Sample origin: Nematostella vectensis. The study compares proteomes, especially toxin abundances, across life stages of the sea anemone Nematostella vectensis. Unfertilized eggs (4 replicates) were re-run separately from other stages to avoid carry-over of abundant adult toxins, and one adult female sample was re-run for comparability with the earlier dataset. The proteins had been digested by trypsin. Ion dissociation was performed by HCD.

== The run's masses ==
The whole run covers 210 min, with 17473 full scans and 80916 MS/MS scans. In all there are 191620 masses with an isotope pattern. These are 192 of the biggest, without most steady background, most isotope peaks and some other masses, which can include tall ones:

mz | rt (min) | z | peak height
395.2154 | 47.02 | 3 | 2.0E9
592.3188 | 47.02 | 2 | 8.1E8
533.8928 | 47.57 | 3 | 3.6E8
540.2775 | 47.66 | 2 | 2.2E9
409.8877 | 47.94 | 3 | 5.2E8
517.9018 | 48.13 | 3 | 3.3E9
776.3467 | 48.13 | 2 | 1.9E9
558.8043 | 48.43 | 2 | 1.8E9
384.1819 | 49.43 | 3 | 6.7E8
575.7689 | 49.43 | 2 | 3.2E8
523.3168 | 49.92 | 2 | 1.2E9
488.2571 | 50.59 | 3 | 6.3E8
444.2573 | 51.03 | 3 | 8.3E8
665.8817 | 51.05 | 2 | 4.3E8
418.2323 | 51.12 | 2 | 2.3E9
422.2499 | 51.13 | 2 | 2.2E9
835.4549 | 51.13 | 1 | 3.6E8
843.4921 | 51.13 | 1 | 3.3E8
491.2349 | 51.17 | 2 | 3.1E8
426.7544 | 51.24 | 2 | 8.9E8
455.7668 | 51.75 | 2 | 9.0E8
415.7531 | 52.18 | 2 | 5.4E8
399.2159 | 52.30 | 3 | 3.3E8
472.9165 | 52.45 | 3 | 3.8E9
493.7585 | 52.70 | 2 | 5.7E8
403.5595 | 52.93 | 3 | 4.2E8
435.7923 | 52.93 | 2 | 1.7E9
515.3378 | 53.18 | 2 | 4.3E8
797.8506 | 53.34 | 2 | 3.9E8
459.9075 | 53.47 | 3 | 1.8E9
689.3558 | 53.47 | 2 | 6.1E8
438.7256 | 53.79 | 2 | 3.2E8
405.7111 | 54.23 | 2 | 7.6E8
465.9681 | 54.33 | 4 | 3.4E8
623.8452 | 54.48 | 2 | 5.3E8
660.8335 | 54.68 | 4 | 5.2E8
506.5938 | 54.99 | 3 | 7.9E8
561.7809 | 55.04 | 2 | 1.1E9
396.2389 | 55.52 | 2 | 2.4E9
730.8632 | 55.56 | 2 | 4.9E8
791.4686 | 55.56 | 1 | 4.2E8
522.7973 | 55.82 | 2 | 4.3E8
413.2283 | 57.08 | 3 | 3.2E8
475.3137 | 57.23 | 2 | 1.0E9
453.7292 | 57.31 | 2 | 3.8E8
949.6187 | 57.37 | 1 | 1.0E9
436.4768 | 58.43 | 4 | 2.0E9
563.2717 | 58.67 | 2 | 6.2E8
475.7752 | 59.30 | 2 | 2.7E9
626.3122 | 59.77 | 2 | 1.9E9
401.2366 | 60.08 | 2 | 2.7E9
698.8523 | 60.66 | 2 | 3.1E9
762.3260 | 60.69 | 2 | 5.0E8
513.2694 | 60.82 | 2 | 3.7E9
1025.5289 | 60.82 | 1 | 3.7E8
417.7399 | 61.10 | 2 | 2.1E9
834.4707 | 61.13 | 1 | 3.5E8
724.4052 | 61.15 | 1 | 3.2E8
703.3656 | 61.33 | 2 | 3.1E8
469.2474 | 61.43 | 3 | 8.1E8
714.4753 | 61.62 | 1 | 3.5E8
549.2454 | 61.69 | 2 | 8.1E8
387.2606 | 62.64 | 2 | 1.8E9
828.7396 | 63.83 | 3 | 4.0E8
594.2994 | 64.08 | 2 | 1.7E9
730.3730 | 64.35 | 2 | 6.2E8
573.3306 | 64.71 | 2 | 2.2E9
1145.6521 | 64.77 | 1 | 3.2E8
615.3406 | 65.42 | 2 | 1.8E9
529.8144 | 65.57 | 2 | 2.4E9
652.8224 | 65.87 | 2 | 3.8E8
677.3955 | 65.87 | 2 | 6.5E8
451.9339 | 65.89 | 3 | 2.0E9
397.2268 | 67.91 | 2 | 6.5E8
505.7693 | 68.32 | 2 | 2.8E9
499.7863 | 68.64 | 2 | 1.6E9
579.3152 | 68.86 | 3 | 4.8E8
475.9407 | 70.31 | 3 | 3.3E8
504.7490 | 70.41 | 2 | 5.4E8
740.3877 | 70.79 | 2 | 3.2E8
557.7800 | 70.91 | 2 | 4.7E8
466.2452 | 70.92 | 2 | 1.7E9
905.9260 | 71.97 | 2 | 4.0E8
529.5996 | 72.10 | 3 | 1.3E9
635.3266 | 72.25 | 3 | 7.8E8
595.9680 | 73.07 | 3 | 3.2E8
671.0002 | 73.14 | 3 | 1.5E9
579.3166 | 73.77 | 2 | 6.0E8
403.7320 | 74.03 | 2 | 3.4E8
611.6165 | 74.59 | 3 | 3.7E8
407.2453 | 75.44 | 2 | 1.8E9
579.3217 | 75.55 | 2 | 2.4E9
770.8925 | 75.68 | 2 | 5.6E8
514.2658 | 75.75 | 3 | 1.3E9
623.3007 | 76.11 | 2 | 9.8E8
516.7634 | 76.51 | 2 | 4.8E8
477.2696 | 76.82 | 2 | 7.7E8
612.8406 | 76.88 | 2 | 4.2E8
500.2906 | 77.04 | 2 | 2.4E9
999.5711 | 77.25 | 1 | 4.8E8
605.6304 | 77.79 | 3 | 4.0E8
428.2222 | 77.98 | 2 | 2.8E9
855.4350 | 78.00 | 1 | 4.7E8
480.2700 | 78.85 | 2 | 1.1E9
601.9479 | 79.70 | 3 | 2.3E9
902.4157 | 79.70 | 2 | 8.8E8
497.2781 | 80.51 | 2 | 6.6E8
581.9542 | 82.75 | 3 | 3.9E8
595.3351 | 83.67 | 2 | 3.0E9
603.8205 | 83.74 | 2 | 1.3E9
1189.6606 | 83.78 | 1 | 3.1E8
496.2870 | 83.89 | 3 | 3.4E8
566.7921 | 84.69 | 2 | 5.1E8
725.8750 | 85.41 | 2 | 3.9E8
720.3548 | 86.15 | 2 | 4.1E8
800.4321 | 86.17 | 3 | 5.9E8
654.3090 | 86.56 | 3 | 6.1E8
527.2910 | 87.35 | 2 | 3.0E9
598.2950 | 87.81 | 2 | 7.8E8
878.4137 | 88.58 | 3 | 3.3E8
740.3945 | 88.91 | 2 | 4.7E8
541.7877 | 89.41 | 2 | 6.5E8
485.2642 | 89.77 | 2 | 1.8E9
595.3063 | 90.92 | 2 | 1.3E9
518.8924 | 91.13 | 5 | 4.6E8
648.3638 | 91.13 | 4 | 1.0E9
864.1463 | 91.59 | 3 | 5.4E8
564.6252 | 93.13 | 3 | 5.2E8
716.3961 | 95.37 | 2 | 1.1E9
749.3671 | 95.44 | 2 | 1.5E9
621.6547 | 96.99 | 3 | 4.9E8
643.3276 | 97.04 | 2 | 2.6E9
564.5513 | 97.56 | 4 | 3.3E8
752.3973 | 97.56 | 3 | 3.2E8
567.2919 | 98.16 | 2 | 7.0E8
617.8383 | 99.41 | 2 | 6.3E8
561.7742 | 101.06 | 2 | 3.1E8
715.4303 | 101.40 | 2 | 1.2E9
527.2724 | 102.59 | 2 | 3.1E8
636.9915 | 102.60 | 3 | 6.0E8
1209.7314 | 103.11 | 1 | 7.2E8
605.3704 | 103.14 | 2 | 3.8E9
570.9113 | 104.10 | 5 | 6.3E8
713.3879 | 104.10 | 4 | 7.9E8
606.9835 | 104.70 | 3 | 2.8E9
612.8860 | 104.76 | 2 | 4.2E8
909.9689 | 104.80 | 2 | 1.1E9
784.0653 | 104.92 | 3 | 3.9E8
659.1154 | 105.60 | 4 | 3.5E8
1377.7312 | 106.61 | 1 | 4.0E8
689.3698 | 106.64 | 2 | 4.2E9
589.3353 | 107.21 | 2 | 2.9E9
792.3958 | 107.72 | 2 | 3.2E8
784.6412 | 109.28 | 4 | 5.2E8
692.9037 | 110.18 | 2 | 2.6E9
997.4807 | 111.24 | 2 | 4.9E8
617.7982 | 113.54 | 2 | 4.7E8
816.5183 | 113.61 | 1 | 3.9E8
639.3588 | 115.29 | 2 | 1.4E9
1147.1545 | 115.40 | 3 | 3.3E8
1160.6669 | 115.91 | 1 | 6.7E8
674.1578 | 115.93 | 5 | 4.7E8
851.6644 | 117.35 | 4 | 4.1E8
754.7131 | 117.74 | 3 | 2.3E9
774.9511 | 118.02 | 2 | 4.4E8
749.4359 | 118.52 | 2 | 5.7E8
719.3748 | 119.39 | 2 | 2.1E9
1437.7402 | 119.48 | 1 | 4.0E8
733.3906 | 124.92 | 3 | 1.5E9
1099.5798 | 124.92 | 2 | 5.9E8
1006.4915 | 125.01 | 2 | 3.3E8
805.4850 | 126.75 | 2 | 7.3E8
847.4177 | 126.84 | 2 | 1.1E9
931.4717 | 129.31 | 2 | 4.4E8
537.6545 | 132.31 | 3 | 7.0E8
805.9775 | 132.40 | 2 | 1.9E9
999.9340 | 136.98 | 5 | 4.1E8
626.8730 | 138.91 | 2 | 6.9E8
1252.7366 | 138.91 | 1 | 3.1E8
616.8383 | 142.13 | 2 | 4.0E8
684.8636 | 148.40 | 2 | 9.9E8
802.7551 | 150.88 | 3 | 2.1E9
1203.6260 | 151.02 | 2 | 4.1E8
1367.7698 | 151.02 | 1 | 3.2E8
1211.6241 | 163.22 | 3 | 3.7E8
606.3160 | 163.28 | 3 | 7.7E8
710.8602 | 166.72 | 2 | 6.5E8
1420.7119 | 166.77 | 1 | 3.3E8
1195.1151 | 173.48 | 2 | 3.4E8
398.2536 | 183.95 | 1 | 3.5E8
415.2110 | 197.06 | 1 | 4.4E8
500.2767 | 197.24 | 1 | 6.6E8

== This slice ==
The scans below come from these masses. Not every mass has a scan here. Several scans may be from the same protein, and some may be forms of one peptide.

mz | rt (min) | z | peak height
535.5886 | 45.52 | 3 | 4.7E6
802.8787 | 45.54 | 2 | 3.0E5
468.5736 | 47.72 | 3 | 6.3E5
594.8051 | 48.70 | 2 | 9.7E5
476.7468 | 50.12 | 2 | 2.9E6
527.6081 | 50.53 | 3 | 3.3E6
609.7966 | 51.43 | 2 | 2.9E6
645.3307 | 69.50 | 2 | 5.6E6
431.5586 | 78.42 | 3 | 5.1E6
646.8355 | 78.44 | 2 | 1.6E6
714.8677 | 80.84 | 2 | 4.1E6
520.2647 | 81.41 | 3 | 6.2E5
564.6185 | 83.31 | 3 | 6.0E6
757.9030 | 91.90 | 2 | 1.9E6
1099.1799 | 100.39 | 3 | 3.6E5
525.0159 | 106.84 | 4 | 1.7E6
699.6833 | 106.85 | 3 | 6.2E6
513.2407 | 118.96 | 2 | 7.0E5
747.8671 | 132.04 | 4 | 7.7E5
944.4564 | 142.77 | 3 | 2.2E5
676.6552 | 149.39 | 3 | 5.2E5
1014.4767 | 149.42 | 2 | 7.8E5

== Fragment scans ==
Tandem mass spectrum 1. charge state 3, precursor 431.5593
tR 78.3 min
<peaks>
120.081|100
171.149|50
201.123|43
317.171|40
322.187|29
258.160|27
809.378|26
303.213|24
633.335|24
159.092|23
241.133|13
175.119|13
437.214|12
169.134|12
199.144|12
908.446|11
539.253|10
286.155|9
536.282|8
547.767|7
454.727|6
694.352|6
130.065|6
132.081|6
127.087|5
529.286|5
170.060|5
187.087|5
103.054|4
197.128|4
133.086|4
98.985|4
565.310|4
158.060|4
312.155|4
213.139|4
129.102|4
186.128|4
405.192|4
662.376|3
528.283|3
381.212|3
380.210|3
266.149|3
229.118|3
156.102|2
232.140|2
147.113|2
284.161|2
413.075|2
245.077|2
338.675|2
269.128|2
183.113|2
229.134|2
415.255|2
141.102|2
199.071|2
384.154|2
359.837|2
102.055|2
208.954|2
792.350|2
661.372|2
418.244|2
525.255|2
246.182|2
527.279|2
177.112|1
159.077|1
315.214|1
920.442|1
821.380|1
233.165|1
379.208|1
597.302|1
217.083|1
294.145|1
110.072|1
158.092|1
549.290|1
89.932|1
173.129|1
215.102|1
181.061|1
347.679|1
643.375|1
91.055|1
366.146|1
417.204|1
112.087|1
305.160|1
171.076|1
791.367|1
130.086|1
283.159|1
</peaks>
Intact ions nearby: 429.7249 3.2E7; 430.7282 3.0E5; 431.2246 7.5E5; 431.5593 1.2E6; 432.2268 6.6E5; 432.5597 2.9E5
Labelled peaks: [(102.055, "imm(E)"), (112.087, "imm(R-NH3)"), (120.081, "imm(F)"), (158.092, "y1-NH3"), (159.092, "imm(W)"), (171.149, "a2"), (175.119, "y1"), (199.144, "b2"), (215.102, "int. VD"), (217.083, "int. DE-CO"), (245.077, "int. DE"), (258.160, "int. VW-CO"), (283.159, "y4(2+)"), (286.155, "int. VW"), (303.213, "y2"), (338.675, "y5-H2O(2+)"), (347.679, "y5(2+)"), (405.192, "y6(2+)"), (418.244, "y3"), (454.727, "y7(2+)"), (539.253, "y8-NH3(2+)"), (547.767, "y8(2+)"), (565.310, "y4"), (597.302, "y9(2+)"), (694.352, "y5"), (791.367, "y6-H2O"), (792.350, "y6-NH3"), (809.378, "y6"), (908.446, "y7")]
Interpretation: VVWVDEFDKR
Posterior probability: 0.99

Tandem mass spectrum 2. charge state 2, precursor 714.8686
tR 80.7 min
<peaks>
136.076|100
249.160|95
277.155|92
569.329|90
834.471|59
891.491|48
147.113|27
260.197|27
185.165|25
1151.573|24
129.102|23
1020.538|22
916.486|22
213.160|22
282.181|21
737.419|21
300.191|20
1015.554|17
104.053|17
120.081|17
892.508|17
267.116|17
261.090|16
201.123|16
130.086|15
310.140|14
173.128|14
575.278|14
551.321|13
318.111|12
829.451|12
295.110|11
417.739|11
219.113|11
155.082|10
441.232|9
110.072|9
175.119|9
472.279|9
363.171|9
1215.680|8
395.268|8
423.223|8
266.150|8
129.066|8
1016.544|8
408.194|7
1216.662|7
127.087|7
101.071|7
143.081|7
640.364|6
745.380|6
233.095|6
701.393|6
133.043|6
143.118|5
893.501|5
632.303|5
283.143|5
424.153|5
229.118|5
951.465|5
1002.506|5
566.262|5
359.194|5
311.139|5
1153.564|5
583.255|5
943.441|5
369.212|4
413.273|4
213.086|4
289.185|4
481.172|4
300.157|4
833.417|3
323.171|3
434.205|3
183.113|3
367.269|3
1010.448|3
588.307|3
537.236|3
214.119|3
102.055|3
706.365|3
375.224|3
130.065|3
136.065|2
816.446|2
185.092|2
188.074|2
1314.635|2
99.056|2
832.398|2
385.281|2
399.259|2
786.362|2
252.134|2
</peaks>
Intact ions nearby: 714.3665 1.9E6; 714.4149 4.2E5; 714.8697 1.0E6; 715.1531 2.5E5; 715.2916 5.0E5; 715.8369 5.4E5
Labelled peaks: [(102.055, "imm(E)"), (104.053, "imm(M)"), (127.087, "int. GP-CO"), (129.102, "y1-H2O"), (130.086, "y1-NH3"), (136.076, "imm(Y)"), (147.113, "y1"), (155.082, "int. GP"), (185.092, "int. PD-CO"), (201.123, "int. DI-CO"), (213.086, "int. PD"), (229.118, "int. DI"), (233.095, "int. ME-CO"), (249.160, "a2"), (252.134, "int. GPP"), (260.197, "y2"), (261.090, "int. ME"), (266.150, "int. PPA"), (267.116, "int. YM-CO"), (277.155, "b2"), (295.110, "int. YM"), (310.140, "int. PPD"), (318.111, "int. MEG"), (323.171, "int. GPPA"), (369.212, "y7(2+)"), (375.224, "y3"), (408.194, "b3"), (417.739, "y8(2+)"), (423.223, "int. PPDI"), (424.153, "int. YME"), (472.279, "y4"), (481.172, "int. YMEG"), (537.236, "b4"), (551.321, "y5-H2O"), (569.329, "y5"), (575.278, "int. PPAPPD"), (640.364, "y6"), (737.419, "y7"), (834.471, "y8"), (891.491, "y9"), (1020.538, "y10"), (1151.573, "y11"), (1314.635, "y12")]
Interpretation: IYMEGPPAPPDIK via the M+1 peak
Posterior probability: 0.99

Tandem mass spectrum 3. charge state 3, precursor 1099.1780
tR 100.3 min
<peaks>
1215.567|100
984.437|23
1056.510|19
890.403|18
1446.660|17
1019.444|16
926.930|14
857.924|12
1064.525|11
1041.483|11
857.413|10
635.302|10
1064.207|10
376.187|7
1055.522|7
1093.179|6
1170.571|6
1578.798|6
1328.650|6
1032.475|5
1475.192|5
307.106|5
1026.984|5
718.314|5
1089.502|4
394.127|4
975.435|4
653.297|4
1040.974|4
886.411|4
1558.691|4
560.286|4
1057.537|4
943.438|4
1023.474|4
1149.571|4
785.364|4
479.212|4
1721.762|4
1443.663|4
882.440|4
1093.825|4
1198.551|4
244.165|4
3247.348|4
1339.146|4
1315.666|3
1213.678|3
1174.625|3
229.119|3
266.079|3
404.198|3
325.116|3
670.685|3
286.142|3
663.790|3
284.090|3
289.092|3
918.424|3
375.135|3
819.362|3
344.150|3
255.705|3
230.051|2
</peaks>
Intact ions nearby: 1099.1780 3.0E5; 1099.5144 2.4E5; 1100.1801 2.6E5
Labelled peaks: [(229.119, "b2"), (244.165, "y2"), (376.187, "b3"), (394.127, "int. YDD"), (404.198, "y3"), (653.297, "b6-H2O"), (718.314, "y6"), (785.364, "b7"), (819.362, "y7"), (886.411, "b8"), (890.403, "y8"), (918.424, "b16-NH3(2+)"), (926.930, "b16(2+)"), (943.438, "b9"), (975.435, "b17-H2O(2+)"), (984.437, "b17(2+)"), (1019.444, "y9"), (1032.475, "b18-NH3(2+)"), (1040.974, "b18(2+)"), (1056.510, "b10"), (1089.502, "b19(2+)"), (1093.179, "prec-H2O(3+)"), (1170.571, "b11"), (1198.551, "y11-NH3"), (1215.567, "y11"), (1328.650, "y12"), (1443.663, "y13"), (1446.660, "b13"), (1558.691, "y14"), (1721.762, "y15")]
Interpretation: DLFASHNTGINFEKYDDIPVEATGQEC(cam)PK
Posterior probability: 0.99

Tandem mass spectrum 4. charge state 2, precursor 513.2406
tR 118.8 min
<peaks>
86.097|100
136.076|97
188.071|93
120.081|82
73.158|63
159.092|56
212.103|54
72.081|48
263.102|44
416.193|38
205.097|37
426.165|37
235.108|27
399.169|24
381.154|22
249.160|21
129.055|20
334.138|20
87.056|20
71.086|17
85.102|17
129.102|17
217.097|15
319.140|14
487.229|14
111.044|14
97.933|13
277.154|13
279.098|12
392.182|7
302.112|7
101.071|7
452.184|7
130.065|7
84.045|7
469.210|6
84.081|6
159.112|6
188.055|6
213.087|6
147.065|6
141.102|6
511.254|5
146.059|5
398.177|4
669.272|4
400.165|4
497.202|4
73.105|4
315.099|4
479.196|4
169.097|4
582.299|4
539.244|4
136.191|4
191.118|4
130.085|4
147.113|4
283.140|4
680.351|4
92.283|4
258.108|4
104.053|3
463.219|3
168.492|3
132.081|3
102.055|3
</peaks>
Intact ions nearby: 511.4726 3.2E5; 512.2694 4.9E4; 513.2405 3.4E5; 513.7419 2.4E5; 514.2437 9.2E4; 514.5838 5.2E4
Labelled peaks: [(86.097, "imm(L/I)"), (87.056, "imm(N)"), (120.081, "imm(F)"), (136.076, "imm(Y)"), (141.102, "int. AP-CO"), (159.092, "imm(W)"), (169.097, "int. AP"), (205.097, "y1"), (212.103, "int. PN"), (235.108, "a2"), (249.160, "int. YI-CO"), (263.102, "b2"), (277.154, "int. YI"), (279.098, "int. DY"), (283.140, "int. APN"), (302.112, "y2-NH3"), (319.140, "y2"), (392.182, "int. DYI"), (399.169, "y3-NH3"), (416.193, "y3"), (426.165, "b3"), (463.219, "int. DYIA"), (487.229, "y4"), (511.254, "a4"), (539.244, "b4")]
Interpretation: FDYIAPNW
Posterior probability: 0.99

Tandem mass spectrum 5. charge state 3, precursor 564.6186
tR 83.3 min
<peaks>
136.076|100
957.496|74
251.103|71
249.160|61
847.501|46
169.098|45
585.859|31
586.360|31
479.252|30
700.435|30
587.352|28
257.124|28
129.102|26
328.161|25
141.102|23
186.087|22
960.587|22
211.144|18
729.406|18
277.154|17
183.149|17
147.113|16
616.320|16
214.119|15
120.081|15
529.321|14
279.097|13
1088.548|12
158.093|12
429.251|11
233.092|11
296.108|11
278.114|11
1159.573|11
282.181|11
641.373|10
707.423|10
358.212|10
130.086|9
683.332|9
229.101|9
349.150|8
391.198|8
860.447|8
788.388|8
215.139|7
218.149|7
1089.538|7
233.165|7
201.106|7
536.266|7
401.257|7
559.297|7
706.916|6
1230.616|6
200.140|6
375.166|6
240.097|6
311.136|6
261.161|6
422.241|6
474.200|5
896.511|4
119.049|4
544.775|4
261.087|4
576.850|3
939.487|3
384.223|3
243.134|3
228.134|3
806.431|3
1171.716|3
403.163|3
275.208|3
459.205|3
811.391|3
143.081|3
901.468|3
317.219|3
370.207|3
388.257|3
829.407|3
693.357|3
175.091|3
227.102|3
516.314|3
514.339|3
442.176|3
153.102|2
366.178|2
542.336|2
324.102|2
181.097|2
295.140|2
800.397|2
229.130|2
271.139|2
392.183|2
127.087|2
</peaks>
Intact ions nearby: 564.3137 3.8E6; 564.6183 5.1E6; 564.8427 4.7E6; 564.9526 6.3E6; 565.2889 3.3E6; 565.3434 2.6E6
Labelled peaks: [(120.081, "imm(F)"), (129.102, "y1-H2O"), (130.086, "y1-NH3"), (136.076, "imm(Y)"), (147.113, "y1"), (214.119, "int. AAA"), (249.160, "a2"), (257.124, "int. NAA"), (277.154, "b2"), (328.161, "int. NAAA"), (349.150, "int. YNA"), (391.198, "b3"), (422.241, "y3"), (479.252, "y8(2+)"), (536.266, "y9-NH3(2+)"), (544.775, "y9(2+)"), (559.297, "y4"), (616.320, "y5"), (683.332, "int. PMLGHF"), (729.406, "y6"), (860.447, "y7"), (957.496, "y8"), (1088.548, "y9"), (1159.573, "y10"), (1230.616, "y11")]
Interpretation: IYNAAAMPMLGHFQK
Posterior probability: 0.99

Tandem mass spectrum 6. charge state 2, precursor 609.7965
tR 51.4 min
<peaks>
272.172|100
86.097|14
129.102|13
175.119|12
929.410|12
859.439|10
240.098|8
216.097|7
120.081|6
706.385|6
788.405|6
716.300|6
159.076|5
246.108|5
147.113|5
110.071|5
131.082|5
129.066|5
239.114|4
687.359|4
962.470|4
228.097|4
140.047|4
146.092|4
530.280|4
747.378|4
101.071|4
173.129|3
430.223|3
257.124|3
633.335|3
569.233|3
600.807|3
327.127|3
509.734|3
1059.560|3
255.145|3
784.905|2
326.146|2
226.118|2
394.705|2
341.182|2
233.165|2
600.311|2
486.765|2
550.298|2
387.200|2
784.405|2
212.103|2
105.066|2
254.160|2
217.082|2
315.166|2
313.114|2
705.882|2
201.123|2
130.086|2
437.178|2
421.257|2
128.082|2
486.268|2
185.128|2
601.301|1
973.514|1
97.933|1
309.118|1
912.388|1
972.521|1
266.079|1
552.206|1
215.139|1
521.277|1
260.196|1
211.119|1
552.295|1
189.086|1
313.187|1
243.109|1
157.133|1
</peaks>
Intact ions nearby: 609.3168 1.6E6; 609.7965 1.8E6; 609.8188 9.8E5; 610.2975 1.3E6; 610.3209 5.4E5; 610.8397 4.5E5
Labelled peaks: [(101.071, "a1"), (120.081, "imm(F)"), (175.119, "y1"), (216.097, "int. QS"), (239.114, "b2-H2O"), (240.098, "b2-NH3"), (243.109, "int. QN"), (254.160, "y2-H2O"), (255.145, "y2-NH3"), (257.124, "b2"), (272.172, "y2"), (326.146, "b3-H2O"), (327.127, "b3-NH3"), (387.200, "y3"), (486.268, "y4"), (569.233, "b5-NH3"), (633.335, "y5"), (716.300, "b6-NH3"), (747.378, "y6"), (929.410, "b8-H2O"), (962.470, "y8")]
Interpretation: QQSQNFVDPR
Posterior probability: 0.99
Probable second peptide in the scan: SASIATHEFVR/2 at m/z 609.32, with b2 159.076, b3 246.108, y3 421.257, y4 550.298, y5 687.359, y6 788.405, y7 859.439, y8 972.521, y9 1059.560

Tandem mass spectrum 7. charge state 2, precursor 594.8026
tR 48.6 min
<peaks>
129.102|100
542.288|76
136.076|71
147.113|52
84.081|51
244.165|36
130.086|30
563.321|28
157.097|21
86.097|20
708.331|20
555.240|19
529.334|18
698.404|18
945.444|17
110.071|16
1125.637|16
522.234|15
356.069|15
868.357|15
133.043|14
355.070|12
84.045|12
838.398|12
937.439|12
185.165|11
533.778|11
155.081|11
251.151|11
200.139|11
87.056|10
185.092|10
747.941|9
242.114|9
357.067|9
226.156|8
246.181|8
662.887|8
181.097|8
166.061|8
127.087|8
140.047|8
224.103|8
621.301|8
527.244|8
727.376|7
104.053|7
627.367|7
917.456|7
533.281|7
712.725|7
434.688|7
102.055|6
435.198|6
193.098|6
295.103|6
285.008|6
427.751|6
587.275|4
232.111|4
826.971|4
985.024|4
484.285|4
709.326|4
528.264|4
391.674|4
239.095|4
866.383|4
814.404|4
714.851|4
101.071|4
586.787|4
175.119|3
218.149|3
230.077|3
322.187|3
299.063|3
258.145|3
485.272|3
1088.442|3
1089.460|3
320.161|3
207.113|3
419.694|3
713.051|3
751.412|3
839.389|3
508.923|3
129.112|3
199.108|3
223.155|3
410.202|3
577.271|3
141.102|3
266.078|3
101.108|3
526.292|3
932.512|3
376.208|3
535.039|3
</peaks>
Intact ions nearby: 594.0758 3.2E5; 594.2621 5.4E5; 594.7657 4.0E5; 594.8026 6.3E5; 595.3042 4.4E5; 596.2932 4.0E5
Labelled peaks: [(84.045, "imm(Q-NH3)"), (84.081, "imm(K-NH3)"), (86.097, "imm(L/I)"), (101.071, "imm(Q)"), (101.108, "imm(K)"), (104.053, "imm(M)"), (129.102, "y1-H2O"), (129.112, "a1"), (130.086, "y1-NH3"), (147.113, "y1"), (226.156, "y2-H2O"), (244.165, "y2"), (484.285, "b4"), (727.376, "b6"), (814.404, "b7"), (917.456, "a8"), (945.444, "b8")]
Interpretation: RIVDQDSMPK
Posterior probability: 0.75

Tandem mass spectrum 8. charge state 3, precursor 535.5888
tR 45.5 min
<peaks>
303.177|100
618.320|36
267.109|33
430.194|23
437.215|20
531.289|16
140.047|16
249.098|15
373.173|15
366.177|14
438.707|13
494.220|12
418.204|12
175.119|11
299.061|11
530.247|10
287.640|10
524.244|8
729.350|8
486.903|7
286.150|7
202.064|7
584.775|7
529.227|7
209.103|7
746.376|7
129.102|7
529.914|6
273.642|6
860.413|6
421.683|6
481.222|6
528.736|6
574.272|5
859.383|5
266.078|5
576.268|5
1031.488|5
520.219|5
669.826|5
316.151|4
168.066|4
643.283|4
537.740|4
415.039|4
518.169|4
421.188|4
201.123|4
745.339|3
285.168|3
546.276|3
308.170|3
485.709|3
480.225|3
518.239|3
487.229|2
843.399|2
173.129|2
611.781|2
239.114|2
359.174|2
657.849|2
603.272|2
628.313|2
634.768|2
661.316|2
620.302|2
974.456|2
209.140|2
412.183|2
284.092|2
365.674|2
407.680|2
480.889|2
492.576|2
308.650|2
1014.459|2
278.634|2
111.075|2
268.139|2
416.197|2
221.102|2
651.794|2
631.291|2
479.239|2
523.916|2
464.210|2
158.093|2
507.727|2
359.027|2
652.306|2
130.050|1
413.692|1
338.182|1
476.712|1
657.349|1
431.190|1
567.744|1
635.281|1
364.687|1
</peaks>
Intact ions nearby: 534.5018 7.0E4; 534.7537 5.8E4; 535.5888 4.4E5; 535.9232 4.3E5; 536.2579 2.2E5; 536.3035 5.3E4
Labelled peaks: [(130.050, "b1"), (158.093, "y1-NH3"), (173.129, "int. SL-CO"), (175.119, "y1"), (201.123, "int. SL"), (209.103, "int. AH"), (239.114, "a2"), (249.098, "b2-H2O"), (267.109, "b2"), (278.634, "b5-H2O(2+)"), (285.168, "y2-H2O"), (286.150, "y2-NH3"), (287.640, "b5(2+)"), (303.177, "y2"), (308.170, "int. HVA"), (316.151, "b6(2+)"), (338.182, "a3"), (364.687, "y6-H2O(2+)"), (366.177, "b3"), (373.173, "b7(2+)"), (418.204, "y3"), (421.188, "b8-H2O(2+)"), (421.683, "b8-NH3(2+)"), (430.194, "b8(2+)"), (437.215, "b4"), (485.709, "b9-NH3(2+)"), (492.576, "y13(3+)"), (494.220, "b9(2+)"), (507.727, "y9-NH3(2+)"), (528.736, "b10-H2O(2+)"), (529.227, "b10-NH3(2+)"), (529.914, "prec-NH3(3+)"), (530.247, "prec-NH3(3+) isotope"), (531.289, "y4"), (537.740, "b10(2+)"), (546.276, "a5"), (574.272, "b5"), (576.268, "y10-NH3(2+)"), (584.775, "y10(2+)"), (611.781, "y11-NH3(2+)"), (618.320, "y5"), (631.291, "b6"), (643.283, "b12-NH3(2+)"), (651.794, "b12(2+)"), (661.316, "y12-NH3(2+)"), (669.826, "y12(2+)"), (729.350, "y6-NH3"), (745.339, "b7"), (746.376, "y6"), (843.399, "y7-NH3"), (859.383, "b8"), (860.413, "y7"), (974.456, "y8"), (1014.459, "y9-NH3"), (1031.488, "y9")]
Interpretation: (ac)-SHVAHGNNQSLDQR
Posterior probability: 0.99

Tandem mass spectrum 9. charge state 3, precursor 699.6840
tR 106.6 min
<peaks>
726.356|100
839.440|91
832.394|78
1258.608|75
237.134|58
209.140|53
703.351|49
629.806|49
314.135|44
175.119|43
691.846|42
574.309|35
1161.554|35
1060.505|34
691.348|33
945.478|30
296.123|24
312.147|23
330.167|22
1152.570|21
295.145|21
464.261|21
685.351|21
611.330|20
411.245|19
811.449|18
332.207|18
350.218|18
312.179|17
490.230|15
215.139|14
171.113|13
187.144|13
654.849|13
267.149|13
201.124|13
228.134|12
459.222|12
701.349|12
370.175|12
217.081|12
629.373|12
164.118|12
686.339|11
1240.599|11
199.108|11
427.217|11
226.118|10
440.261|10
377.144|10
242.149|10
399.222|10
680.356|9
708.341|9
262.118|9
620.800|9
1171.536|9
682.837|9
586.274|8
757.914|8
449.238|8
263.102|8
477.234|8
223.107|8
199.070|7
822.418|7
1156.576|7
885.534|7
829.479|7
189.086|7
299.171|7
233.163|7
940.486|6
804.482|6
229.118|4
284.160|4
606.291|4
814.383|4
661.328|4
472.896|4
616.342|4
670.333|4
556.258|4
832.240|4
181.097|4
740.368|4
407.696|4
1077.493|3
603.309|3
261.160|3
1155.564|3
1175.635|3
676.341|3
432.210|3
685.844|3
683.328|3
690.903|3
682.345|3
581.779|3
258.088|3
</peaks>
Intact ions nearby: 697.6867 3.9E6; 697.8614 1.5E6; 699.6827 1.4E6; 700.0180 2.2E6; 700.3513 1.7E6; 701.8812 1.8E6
Labelled peaks: [(171.113, "int. PT-CO"), (175.119, "y1"), (181.097, "int. PT-H2O"), (189.086, "int. TD-CO"), (199.070, "int. TD-H2O"), (199.108, "int. PT"), (201.124, "int. DL-CO"), (209.140, "a2"), (217.081, "int. TD"), (228.134, "int. IN"), (229.118, "int. DL"), (237.134, "b2"), (262.118, "int. NF"), (263.102, "int. FD"), (296.123, "int. PTD-H2O"), (312.179, "y2"), (314.135, "int. PTD"), (330.167, "int. TDI"), (332.207, "b3-H2O"), (350.218, "b3"), (377.144, "int. NFD"), (407.696, "y6-H2O(2+)"), (411.245, "y3"), (427.217, "int. DLPT"), (464.261, "b4"), (490.230, "int. INFD"), (556.258, "int. PTDIE"), (574.309, "y4"), (611.330, "b5"), (620.800, "y10-H2O(2+)"), (629.806, "y10(2+)"), (703.351, "y5"), (708.341, "b6-H2O"), (726.356, "b6"), (811.449, "a7"), (814.383, "y6-H2O"), (822.418, "b7-NH3"), (832.394, "y6"), (839.440, "b7"), (945.478, "y7"), (1060.505, "y8"), (1152.570, "b10"), (1161.554, "y9"), (1240.599, "y10-H2O"), (1258.608, "y10")]
Interpretation: HVINFDLPTDIEEYVHR
Posterior probability: 0.99

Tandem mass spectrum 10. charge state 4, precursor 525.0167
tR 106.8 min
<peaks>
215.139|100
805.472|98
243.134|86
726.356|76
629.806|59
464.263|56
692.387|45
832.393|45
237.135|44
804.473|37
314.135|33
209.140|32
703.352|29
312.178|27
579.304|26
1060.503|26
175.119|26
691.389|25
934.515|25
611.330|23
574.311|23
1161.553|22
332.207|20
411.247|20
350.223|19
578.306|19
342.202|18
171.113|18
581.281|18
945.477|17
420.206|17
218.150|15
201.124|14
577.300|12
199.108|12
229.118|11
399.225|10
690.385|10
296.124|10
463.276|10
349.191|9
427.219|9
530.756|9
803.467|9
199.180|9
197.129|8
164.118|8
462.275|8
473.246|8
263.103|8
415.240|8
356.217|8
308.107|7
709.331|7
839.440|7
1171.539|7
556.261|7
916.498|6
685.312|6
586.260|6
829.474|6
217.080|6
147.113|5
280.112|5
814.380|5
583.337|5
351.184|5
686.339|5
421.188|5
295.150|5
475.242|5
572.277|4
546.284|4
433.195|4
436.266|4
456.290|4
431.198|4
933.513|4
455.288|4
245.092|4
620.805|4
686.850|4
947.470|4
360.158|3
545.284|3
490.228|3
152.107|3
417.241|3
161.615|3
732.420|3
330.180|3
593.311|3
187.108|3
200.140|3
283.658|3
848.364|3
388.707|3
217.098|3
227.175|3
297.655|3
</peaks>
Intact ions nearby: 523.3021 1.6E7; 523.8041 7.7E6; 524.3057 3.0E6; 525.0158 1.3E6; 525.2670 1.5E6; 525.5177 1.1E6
The same neutral mass as scan 9, at another charge and at about the same time. Shared peaks include scan 9's y3, y4, y5, y6, y7, y8, y9 and y10(2+).
Labelled peaks: [(171.113, "int. PT-CO"), (175.119, "y1"), (199.108, "int. PT"), (201.124, "int. DL-CO"), (209.140, "a2"), (215.139, "int. IE-CO"), (217.080, "int. TD"), (229.118, "int. DL"), (237.135, "b2"), (243.134, "int. IE"), (263.103, "int. FD"), (295.150, "y2-NH3"), (296.124, "int. PTD-H2O"), (297.655, "b5-NH3(2+)"), (312.178, "y2"), (314.135, "int. PTD"), (332.207, "b3-H2O"), (350.223, "b3"), (411.247, "y3"), (420.206, "y10(3+)"), (427.219, "int. DLPT"), (436.266, "a4"), (464.263, "b4"), (473.246, "y7(2+)"), (490.228, "int. INFD"), (530.756, "y8(2+)"), (556.261, "int. PTDIE"), (572.277, "y9-H2O(2+)"), (574.311, "y4"), (581.281, "y9(2+)"), (583.337, "a5"), (611.330, "b5"), (620.805, "y10-H2O(2+)"), (629.806, "y10(2+)"), (703.352, "y5"), (709.331, "b6-NH3"), (726.356, "b6"), (814.380, "y6-H2O"), (832.393, "y6"), (839.440, "b7"), (945.477, "y7"), (1060.503, "y8"), (1161.553, "y9")]
Interpretation: HVINFDLPTDIEEYVHR
Posterior probability: 0.99

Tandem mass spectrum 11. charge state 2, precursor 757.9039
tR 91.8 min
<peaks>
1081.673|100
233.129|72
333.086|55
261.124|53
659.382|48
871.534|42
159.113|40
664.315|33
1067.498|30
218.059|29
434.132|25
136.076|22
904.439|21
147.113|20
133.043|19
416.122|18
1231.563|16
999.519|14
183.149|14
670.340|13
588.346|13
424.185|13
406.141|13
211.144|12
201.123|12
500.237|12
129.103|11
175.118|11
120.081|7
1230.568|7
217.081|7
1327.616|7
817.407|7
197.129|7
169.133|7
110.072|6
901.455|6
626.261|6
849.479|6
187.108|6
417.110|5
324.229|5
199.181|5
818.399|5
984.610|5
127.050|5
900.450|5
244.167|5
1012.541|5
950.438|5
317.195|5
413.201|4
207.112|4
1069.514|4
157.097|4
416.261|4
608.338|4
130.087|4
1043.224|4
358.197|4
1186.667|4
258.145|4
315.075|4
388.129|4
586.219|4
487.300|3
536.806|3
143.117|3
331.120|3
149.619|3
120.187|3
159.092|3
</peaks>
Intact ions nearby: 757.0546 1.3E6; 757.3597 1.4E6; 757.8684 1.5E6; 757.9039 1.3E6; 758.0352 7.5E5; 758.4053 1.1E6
Labelled peaks: [(133.043, "a1"), (175.118, "y1"), (218.059, "b2"), (315.075, "b3-H2O"), (317.195, "y3"), (324.229, "int. PIL"), (333.086, "b3"), (406.141, "a4"), (416.122, "b4-H2O"), (416.261, "y4"), (434.132, "b4"), (487.300, "y5"), (588.346, "y6"), (626.261, "b6-H2O"), (659.382, "y7"), (871.534, "y9"), (984.610, "y10"), (1081.673, "y11")]
Interpretation: C(cam)GDTPILVATAVAAR
Posterior probability: 0.99

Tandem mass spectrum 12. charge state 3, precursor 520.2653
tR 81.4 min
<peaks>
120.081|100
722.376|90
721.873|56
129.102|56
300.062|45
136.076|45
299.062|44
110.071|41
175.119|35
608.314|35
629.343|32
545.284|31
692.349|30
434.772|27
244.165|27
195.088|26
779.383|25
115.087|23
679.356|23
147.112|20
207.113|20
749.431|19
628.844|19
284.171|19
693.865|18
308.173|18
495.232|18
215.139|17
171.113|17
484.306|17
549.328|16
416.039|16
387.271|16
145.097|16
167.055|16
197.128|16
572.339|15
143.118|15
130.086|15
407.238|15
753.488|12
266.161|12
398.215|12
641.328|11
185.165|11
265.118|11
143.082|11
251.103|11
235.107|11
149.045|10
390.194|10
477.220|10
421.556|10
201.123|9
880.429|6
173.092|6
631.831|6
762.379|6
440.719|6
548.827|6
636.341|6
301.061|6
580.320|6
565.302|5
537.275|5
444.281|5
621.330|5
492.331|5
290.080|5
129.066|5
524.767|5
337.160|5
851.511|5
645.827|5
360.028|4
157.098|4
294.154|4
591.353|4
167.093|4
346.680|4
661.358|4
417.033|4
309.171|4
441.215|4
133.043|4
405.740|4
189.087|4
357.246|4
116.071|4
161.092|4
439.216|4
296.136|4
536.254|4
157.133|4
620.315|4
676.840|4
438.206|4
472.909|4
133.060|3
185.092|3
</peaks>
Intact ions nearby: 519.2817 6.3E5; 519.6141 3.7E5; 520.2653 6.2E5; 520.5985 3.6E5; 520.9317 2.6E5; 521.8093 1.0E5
Labelled peaks: [(110.071, "imm(H)"), (115.087, "a1"), (120.081, "imm(F)"), (129.102, "y1-H2O"), (130.086, "y1-NH3"), (143.082, "b1"), (147.112, "y1"), (266.161, "y2-H2O"), (284.171, "y2"), (296.136, "int. GHT"), (309.171, "a3"), (337.160, "b3"), (346.680, "y5(2+)"), (390.194, "y6(2+)"), (398.215, "y3"), (438.206, "b4"), (440.719, "y7(2+)"), (472.909, "y13(3+)"), (477.220, "b5-H2O"), (495.232, "b5"), (545.284, "y4"), (580.320, "a6"), (608.314, "b6"), (679.356, "b7"), (692.349, "y5"), (762.379, "b8-H2O"), (779.383, "y6"), (880.429, "y7")]
Interpretation: (carb)-VGHTGLATSFFNHK
Posterior probability: 0.80

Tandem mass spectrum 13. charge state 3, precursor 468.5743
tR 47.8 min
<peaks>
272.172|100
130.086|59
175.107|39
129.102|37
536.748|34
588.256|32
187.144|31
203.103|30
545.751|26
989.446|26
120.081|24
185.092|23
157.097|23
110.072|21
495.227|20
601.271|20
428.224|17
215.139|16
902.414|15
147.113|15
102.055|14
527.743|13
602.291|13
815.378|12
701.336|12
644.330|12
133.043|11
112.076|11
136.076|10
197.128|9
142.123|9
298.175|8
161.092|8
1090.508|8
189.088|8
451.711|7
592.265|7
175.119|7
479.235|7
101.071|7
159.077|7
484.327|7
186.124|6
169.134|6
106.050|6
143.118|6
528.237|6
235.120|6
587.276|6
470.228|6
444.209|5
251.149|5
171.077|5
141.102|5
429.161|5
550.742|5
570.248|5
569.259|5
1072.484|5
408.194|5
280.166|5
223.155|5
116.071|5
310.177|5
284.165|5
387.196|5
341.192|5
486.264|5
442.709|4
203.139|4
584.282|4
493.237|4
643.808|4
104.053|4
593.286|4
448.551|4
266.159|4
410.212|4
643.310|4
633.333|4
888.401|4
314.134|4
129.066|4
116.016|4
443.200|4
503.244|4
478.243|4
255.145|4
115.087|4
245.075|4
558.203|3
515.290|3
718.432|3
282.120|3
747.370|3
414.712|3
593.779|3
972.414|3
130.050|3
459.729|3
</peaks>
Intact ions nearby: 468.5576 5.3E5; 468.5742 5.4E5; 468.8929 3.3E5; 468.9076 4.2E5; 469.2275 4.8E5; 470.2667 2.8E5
Against scan 6, the neutral mass is about 185.12 Da heavier. The peaks in common include scan 6's y1, y2, y3, y4, y5 and y6.
Labelled peaks: [(101.071, "imm(Q)"), (120.081, "imm(F)"), (175.119, "y1"), (186.124, "b2"), (235.120, "y4-NH3(2+)"), (255.145, "y2-NH3"), (272.172, "y2"), (387.196, "y3"), (459.729, "b8(2+)"), (486.264, "y4"), (633.333, "y5"), (747.370, "y6"), (1090.508, "y9")]
Interpretation: GKQQSQNFVDPR
Posterior probability: 0.99

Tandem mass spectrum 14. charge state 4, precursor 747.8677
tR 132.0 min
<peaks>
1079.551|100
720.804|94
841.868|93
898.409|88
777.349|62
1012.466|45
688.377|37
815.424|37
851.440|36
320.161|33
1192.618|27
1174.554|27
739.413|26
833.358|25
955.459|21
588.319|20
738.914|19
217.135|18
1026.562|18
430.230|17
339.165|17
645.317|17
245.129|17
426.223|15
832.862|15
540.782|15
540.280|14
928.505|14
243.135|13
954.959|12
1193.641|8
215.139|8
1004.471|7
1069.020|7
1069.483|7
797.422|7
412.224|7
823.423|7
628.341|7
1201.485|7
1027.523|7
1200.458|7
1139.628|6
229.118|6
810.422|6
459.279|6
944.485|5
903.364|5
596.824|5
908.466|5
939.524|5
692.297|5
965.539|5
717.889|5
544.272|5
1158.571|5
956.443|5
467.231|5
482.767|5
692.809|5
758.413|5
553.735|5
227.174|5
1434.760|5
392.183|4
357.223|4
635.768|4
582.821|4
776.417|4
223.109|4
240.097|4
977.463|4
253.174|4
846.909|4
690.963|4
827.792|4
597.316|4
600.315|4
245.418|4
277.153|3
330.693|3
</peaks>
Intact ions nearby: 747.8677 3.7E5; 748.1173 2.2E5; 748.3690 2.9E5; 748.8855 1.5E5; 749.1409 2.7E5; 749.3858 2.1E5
Labelled peaks: [(215.139, "int. LE-CO"), (227.174, "int. IL"), (229.118, "int. LD"), (243.135, "int. LE"), (277.153, "int. YL"), (357.223, "b3"), (392.183, "int. YLD"), (426.223, "b7(2+)"), (459.279, "y4"), (482.767, "b8(2+)"), (540.280, "b9(2+)"), (540.782, "b9(2+) isotope"), (553.735, "y9(2+)"), (588.319, "y5"), (596.824, "b10(2+)"), (688.377, "b6"), (692.297, "y11(2+)"), (717.889, "b12(2+)"), (720.804, "y12(2+)"), (777.349, "y13(2+)"), (832.862, "y14-H2O(2+)"), (833.358, "y14-NH3(2+)"), (841.868, "y14(2+)"), (851.440, "b7"), (898.409, "y15(2+)"), (903.364, "y8-NH3"), (954.959, "y16(2+)"), (955.459, "y16(2+) isotope"), (1012.466, "y17(2+)"), (1069.020, "y18(2+)"), (1079.551, "b9"), (1192.618, "b10"), (1434.760, "b12")]
Interpretation: TRVPSFYLDILEIGNYWGC(cam)DEGARR via the M+1 peak
Posterior probability: 0.99

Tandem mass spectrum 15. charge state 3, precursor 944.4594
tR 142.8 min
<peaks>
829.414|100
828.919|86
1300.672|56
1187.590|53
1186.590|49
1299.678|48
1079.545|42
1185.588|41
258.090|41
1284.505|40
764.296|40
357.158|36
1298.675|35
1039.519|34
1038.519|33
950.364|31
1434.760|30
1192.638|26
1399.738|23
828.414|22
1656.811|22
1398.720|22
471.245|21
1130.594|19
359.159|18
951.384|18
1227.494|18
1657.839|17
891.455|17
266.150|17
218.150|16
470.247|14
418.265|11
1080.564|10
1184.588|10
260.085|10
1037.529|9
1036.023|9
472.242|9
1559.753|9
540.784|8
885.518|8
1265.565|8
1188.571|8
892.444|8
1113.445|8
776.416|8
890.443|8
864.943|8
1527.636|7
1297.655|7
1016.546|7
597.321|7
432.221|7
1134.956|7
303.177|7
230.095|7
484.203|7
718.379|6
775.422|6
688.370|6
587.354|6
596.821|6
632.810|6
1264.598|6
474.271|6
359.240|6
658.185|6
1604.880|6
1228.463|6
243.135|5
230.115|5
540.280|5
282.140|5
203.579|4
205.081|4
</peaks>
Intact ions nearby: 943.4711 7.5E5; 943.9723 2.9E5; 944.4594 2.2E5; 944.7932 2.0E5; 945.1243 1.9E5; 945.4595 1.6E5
Labelled peaks: [(303.177, "y3"), (432.221, "y4"), (540.280, "b9(2+)"), (596.821, "b10(2+)"), (597.321, "b10(2+) isotope"), (688.370, "b6"), (764.296, "y7"), (950.364, "y8"), (1079.545, "b9"), (1113.445, "y9"), (1192.638, "b10"), (1227.494, "y10"), (1284.505, "y11"), (1434.760, "b12"), (1604.880, "b14")]
Interpretation: TRVPSFYLDILEIGNYWGC(cam)DEGAR
Posterior probability: 0.90

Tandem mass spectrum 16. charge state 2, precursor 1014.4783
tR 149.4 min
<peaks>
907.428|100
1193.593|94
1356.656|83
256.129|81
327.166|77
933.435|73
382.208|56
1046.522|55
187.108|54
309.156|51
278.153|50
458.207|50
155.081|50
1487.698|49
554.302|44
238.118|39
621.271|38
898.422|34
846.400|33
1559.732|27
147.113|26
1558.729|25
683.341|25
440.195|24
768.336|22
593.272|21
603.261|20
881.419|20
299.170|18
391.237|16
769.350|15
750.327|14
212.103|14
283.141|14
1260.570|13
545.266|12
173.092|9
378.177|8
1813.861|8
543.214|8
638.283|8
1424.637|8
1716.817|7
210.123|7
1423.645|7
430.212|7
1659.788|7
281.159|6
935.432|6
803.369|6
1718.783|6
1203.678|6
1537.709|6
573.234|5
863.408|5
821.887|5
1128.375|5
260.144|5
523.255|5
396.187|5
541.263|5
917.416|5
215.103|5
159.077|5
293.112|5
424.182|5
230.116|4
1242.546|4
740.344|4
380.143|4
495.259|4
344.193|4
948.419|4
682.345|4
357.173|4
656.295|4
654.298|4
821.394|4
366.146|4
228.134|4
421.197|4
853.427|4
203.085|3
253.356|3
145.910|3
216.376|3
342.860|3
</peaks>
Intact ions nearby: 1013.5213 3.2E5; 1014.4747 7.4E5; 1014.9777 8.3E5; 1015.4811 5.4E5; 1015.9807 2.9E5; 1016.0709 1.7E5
Labelled peaks: [(147.113, "y1"), (155.081, "int. PG"), (159.077, "int. GT"), (173.092, "int. TA"), (187.108, "a2"), (203.085, "int. AM"), (212.103, "int. GTA-H2O"), (215.103, "b2"), (230.116, "int. GTA"), (238.118, "int. PGT-H2O"), (256.129, "int. PGT"), (260.144, "y2-H2O"), (278.153, "y2"), (293.112, "int. YE"), (327.166, "int. PGTA"), (366.146, "int. AMY"), (380.143, "int. SYE"), (391.237, "y3"), (458.207, "int. PGTAM"), (523.255, "b6-H2O"), (541.263, "b6"), (554.302, "y4"), (621.271, "int. PGTAMY"), (654.298, "b7-H2O"), (683.341, "y5"), (821.394, "y13-H2O(2+)"), (821.887, "y13-NH3(2+)"), (846.400, "y6"), (898.422, "y15-H2O(2+)"), (907.428, "y15(2+)"), (933.435, "y7"), (1046.522, "y8"), (1193.593, "y9"), (1356.656, "y10"), (1487.698, "y11"), (1558.729, "y12"), (1559.732, "y12 isotope"), (1659.788, "y13"), (1716.817, "y14"), (1813.861, "y15")]
Interpretation: DVPGTAMYFLSYEYLMK
Posterior probability: 0.99

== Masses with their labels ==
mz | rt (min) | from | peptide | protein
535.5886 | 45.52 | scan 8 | (ac)-SHVAHGNNQSLDQR | RNA helicase (A7SM49)
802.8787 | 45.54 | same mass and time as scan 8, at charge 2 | (ac)-SHVAHGNNQSLDQR | RNA helicase (A7SM49)
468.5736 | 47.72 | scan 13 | GKQQSQNFVDPR | RNA helicase (A7SM49)
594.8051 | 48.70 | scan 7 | RIVDQDSMPK (uncertain) | RNA helicase (A7SM49), if the peptide is right
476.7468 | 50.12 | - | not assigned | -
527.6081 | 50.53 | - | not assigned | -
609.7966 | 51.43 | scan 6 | QQSQNFVDPR | RNA helicase (A7SM49)
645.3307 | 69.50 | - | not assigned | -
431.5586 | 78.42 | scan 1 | VVWVDEFDKR | RNA helicase (A7SM49)
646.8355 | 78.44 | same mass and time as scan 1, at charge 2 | VVWVDEFDKR | RNA helicase (A7SM49)
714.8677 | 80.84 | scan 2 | IYMEGPPAPPDIK via the M+1 peak | RNA helicase (A7SM49)
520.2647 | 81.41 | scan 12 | (carb)-VGHTGLATSFFNHK (uncertain) | RNA helicase (A7SM49), if the peptide is right
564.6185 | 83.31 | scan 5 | IYNAAAMPMLGHFQK | Alanine--glyoxylate aminotransferase (A7SBV0)
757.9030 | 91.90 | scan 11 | C(cam)GDTPILVATAVAAR | RNA helicase (A7SM49)
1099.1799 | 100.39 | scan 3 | DLFASHNTGINFEKYDDIPVEATGQEC(cam)PK | RNA helicase (A7SM49)
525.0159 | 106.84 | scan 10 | HVINFDLPTDIEEYVHR | RNA helicase (A7SM49)
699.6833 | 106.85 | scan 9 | HVINFDLPTDIEEYVHR | RNA helicase (A7SM49)
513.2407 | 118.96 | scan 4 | FDYIAPNW | Mitochondrial carnitine/acylcarnitine carrier protein (A7S3K4)
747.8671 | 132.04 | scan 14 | TRVPSFYLDILEIGNYWGC(cam)DEGARR via the M+1 peak | Alanine--glyoxylate aminotransferase (A7SBV0)
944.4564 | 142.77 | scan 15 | TRVPSFYLDILEIGNYWGC(cam)DEGAR | Alanine--glyoxylate aminotransferase (A7SBV0)
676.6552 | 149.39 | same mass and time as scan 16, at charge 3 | DVPGTAMYFLSYEYLMK | Mitochondrial carnitine/acylcarnitine carrier protein (A7S3K4)
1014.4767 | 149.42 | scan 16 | DVPGTAMYFLSYEYLMK | Mitochondrial carnitine/acylcarnitine carrier protein (A7S3K4)

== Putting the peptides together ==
- Scans 1, 2, 3, 6, 8, 9, 10, 11 and 13: 8 peptides of RNA helicase (NEMVEDRAFT_v1g235676, A7SM49). These scans cover residues 2-15, 50-61, 161-189, 254-266, 427-436, 497-511 and 520-536 of its 669 residues. Scans 7 and 12 may belong here too.
- Scans 4 and 16: 2 peptides of Mitochondrial carnitine/acylcarnitine carrier protein (NEMVEDRAFT_v1g242628, A7S3K4). These scans cover residues 196-212 and 311-318 of its 318 residues.
- Scans 5, 14 and 15: 3 peptides of Alanine--glyoxylate aminotransferase (NEMVEDRAFT_v1g112567, A7SBV0). These scans cover residues 36-50 and 234-258 of its 393 residues.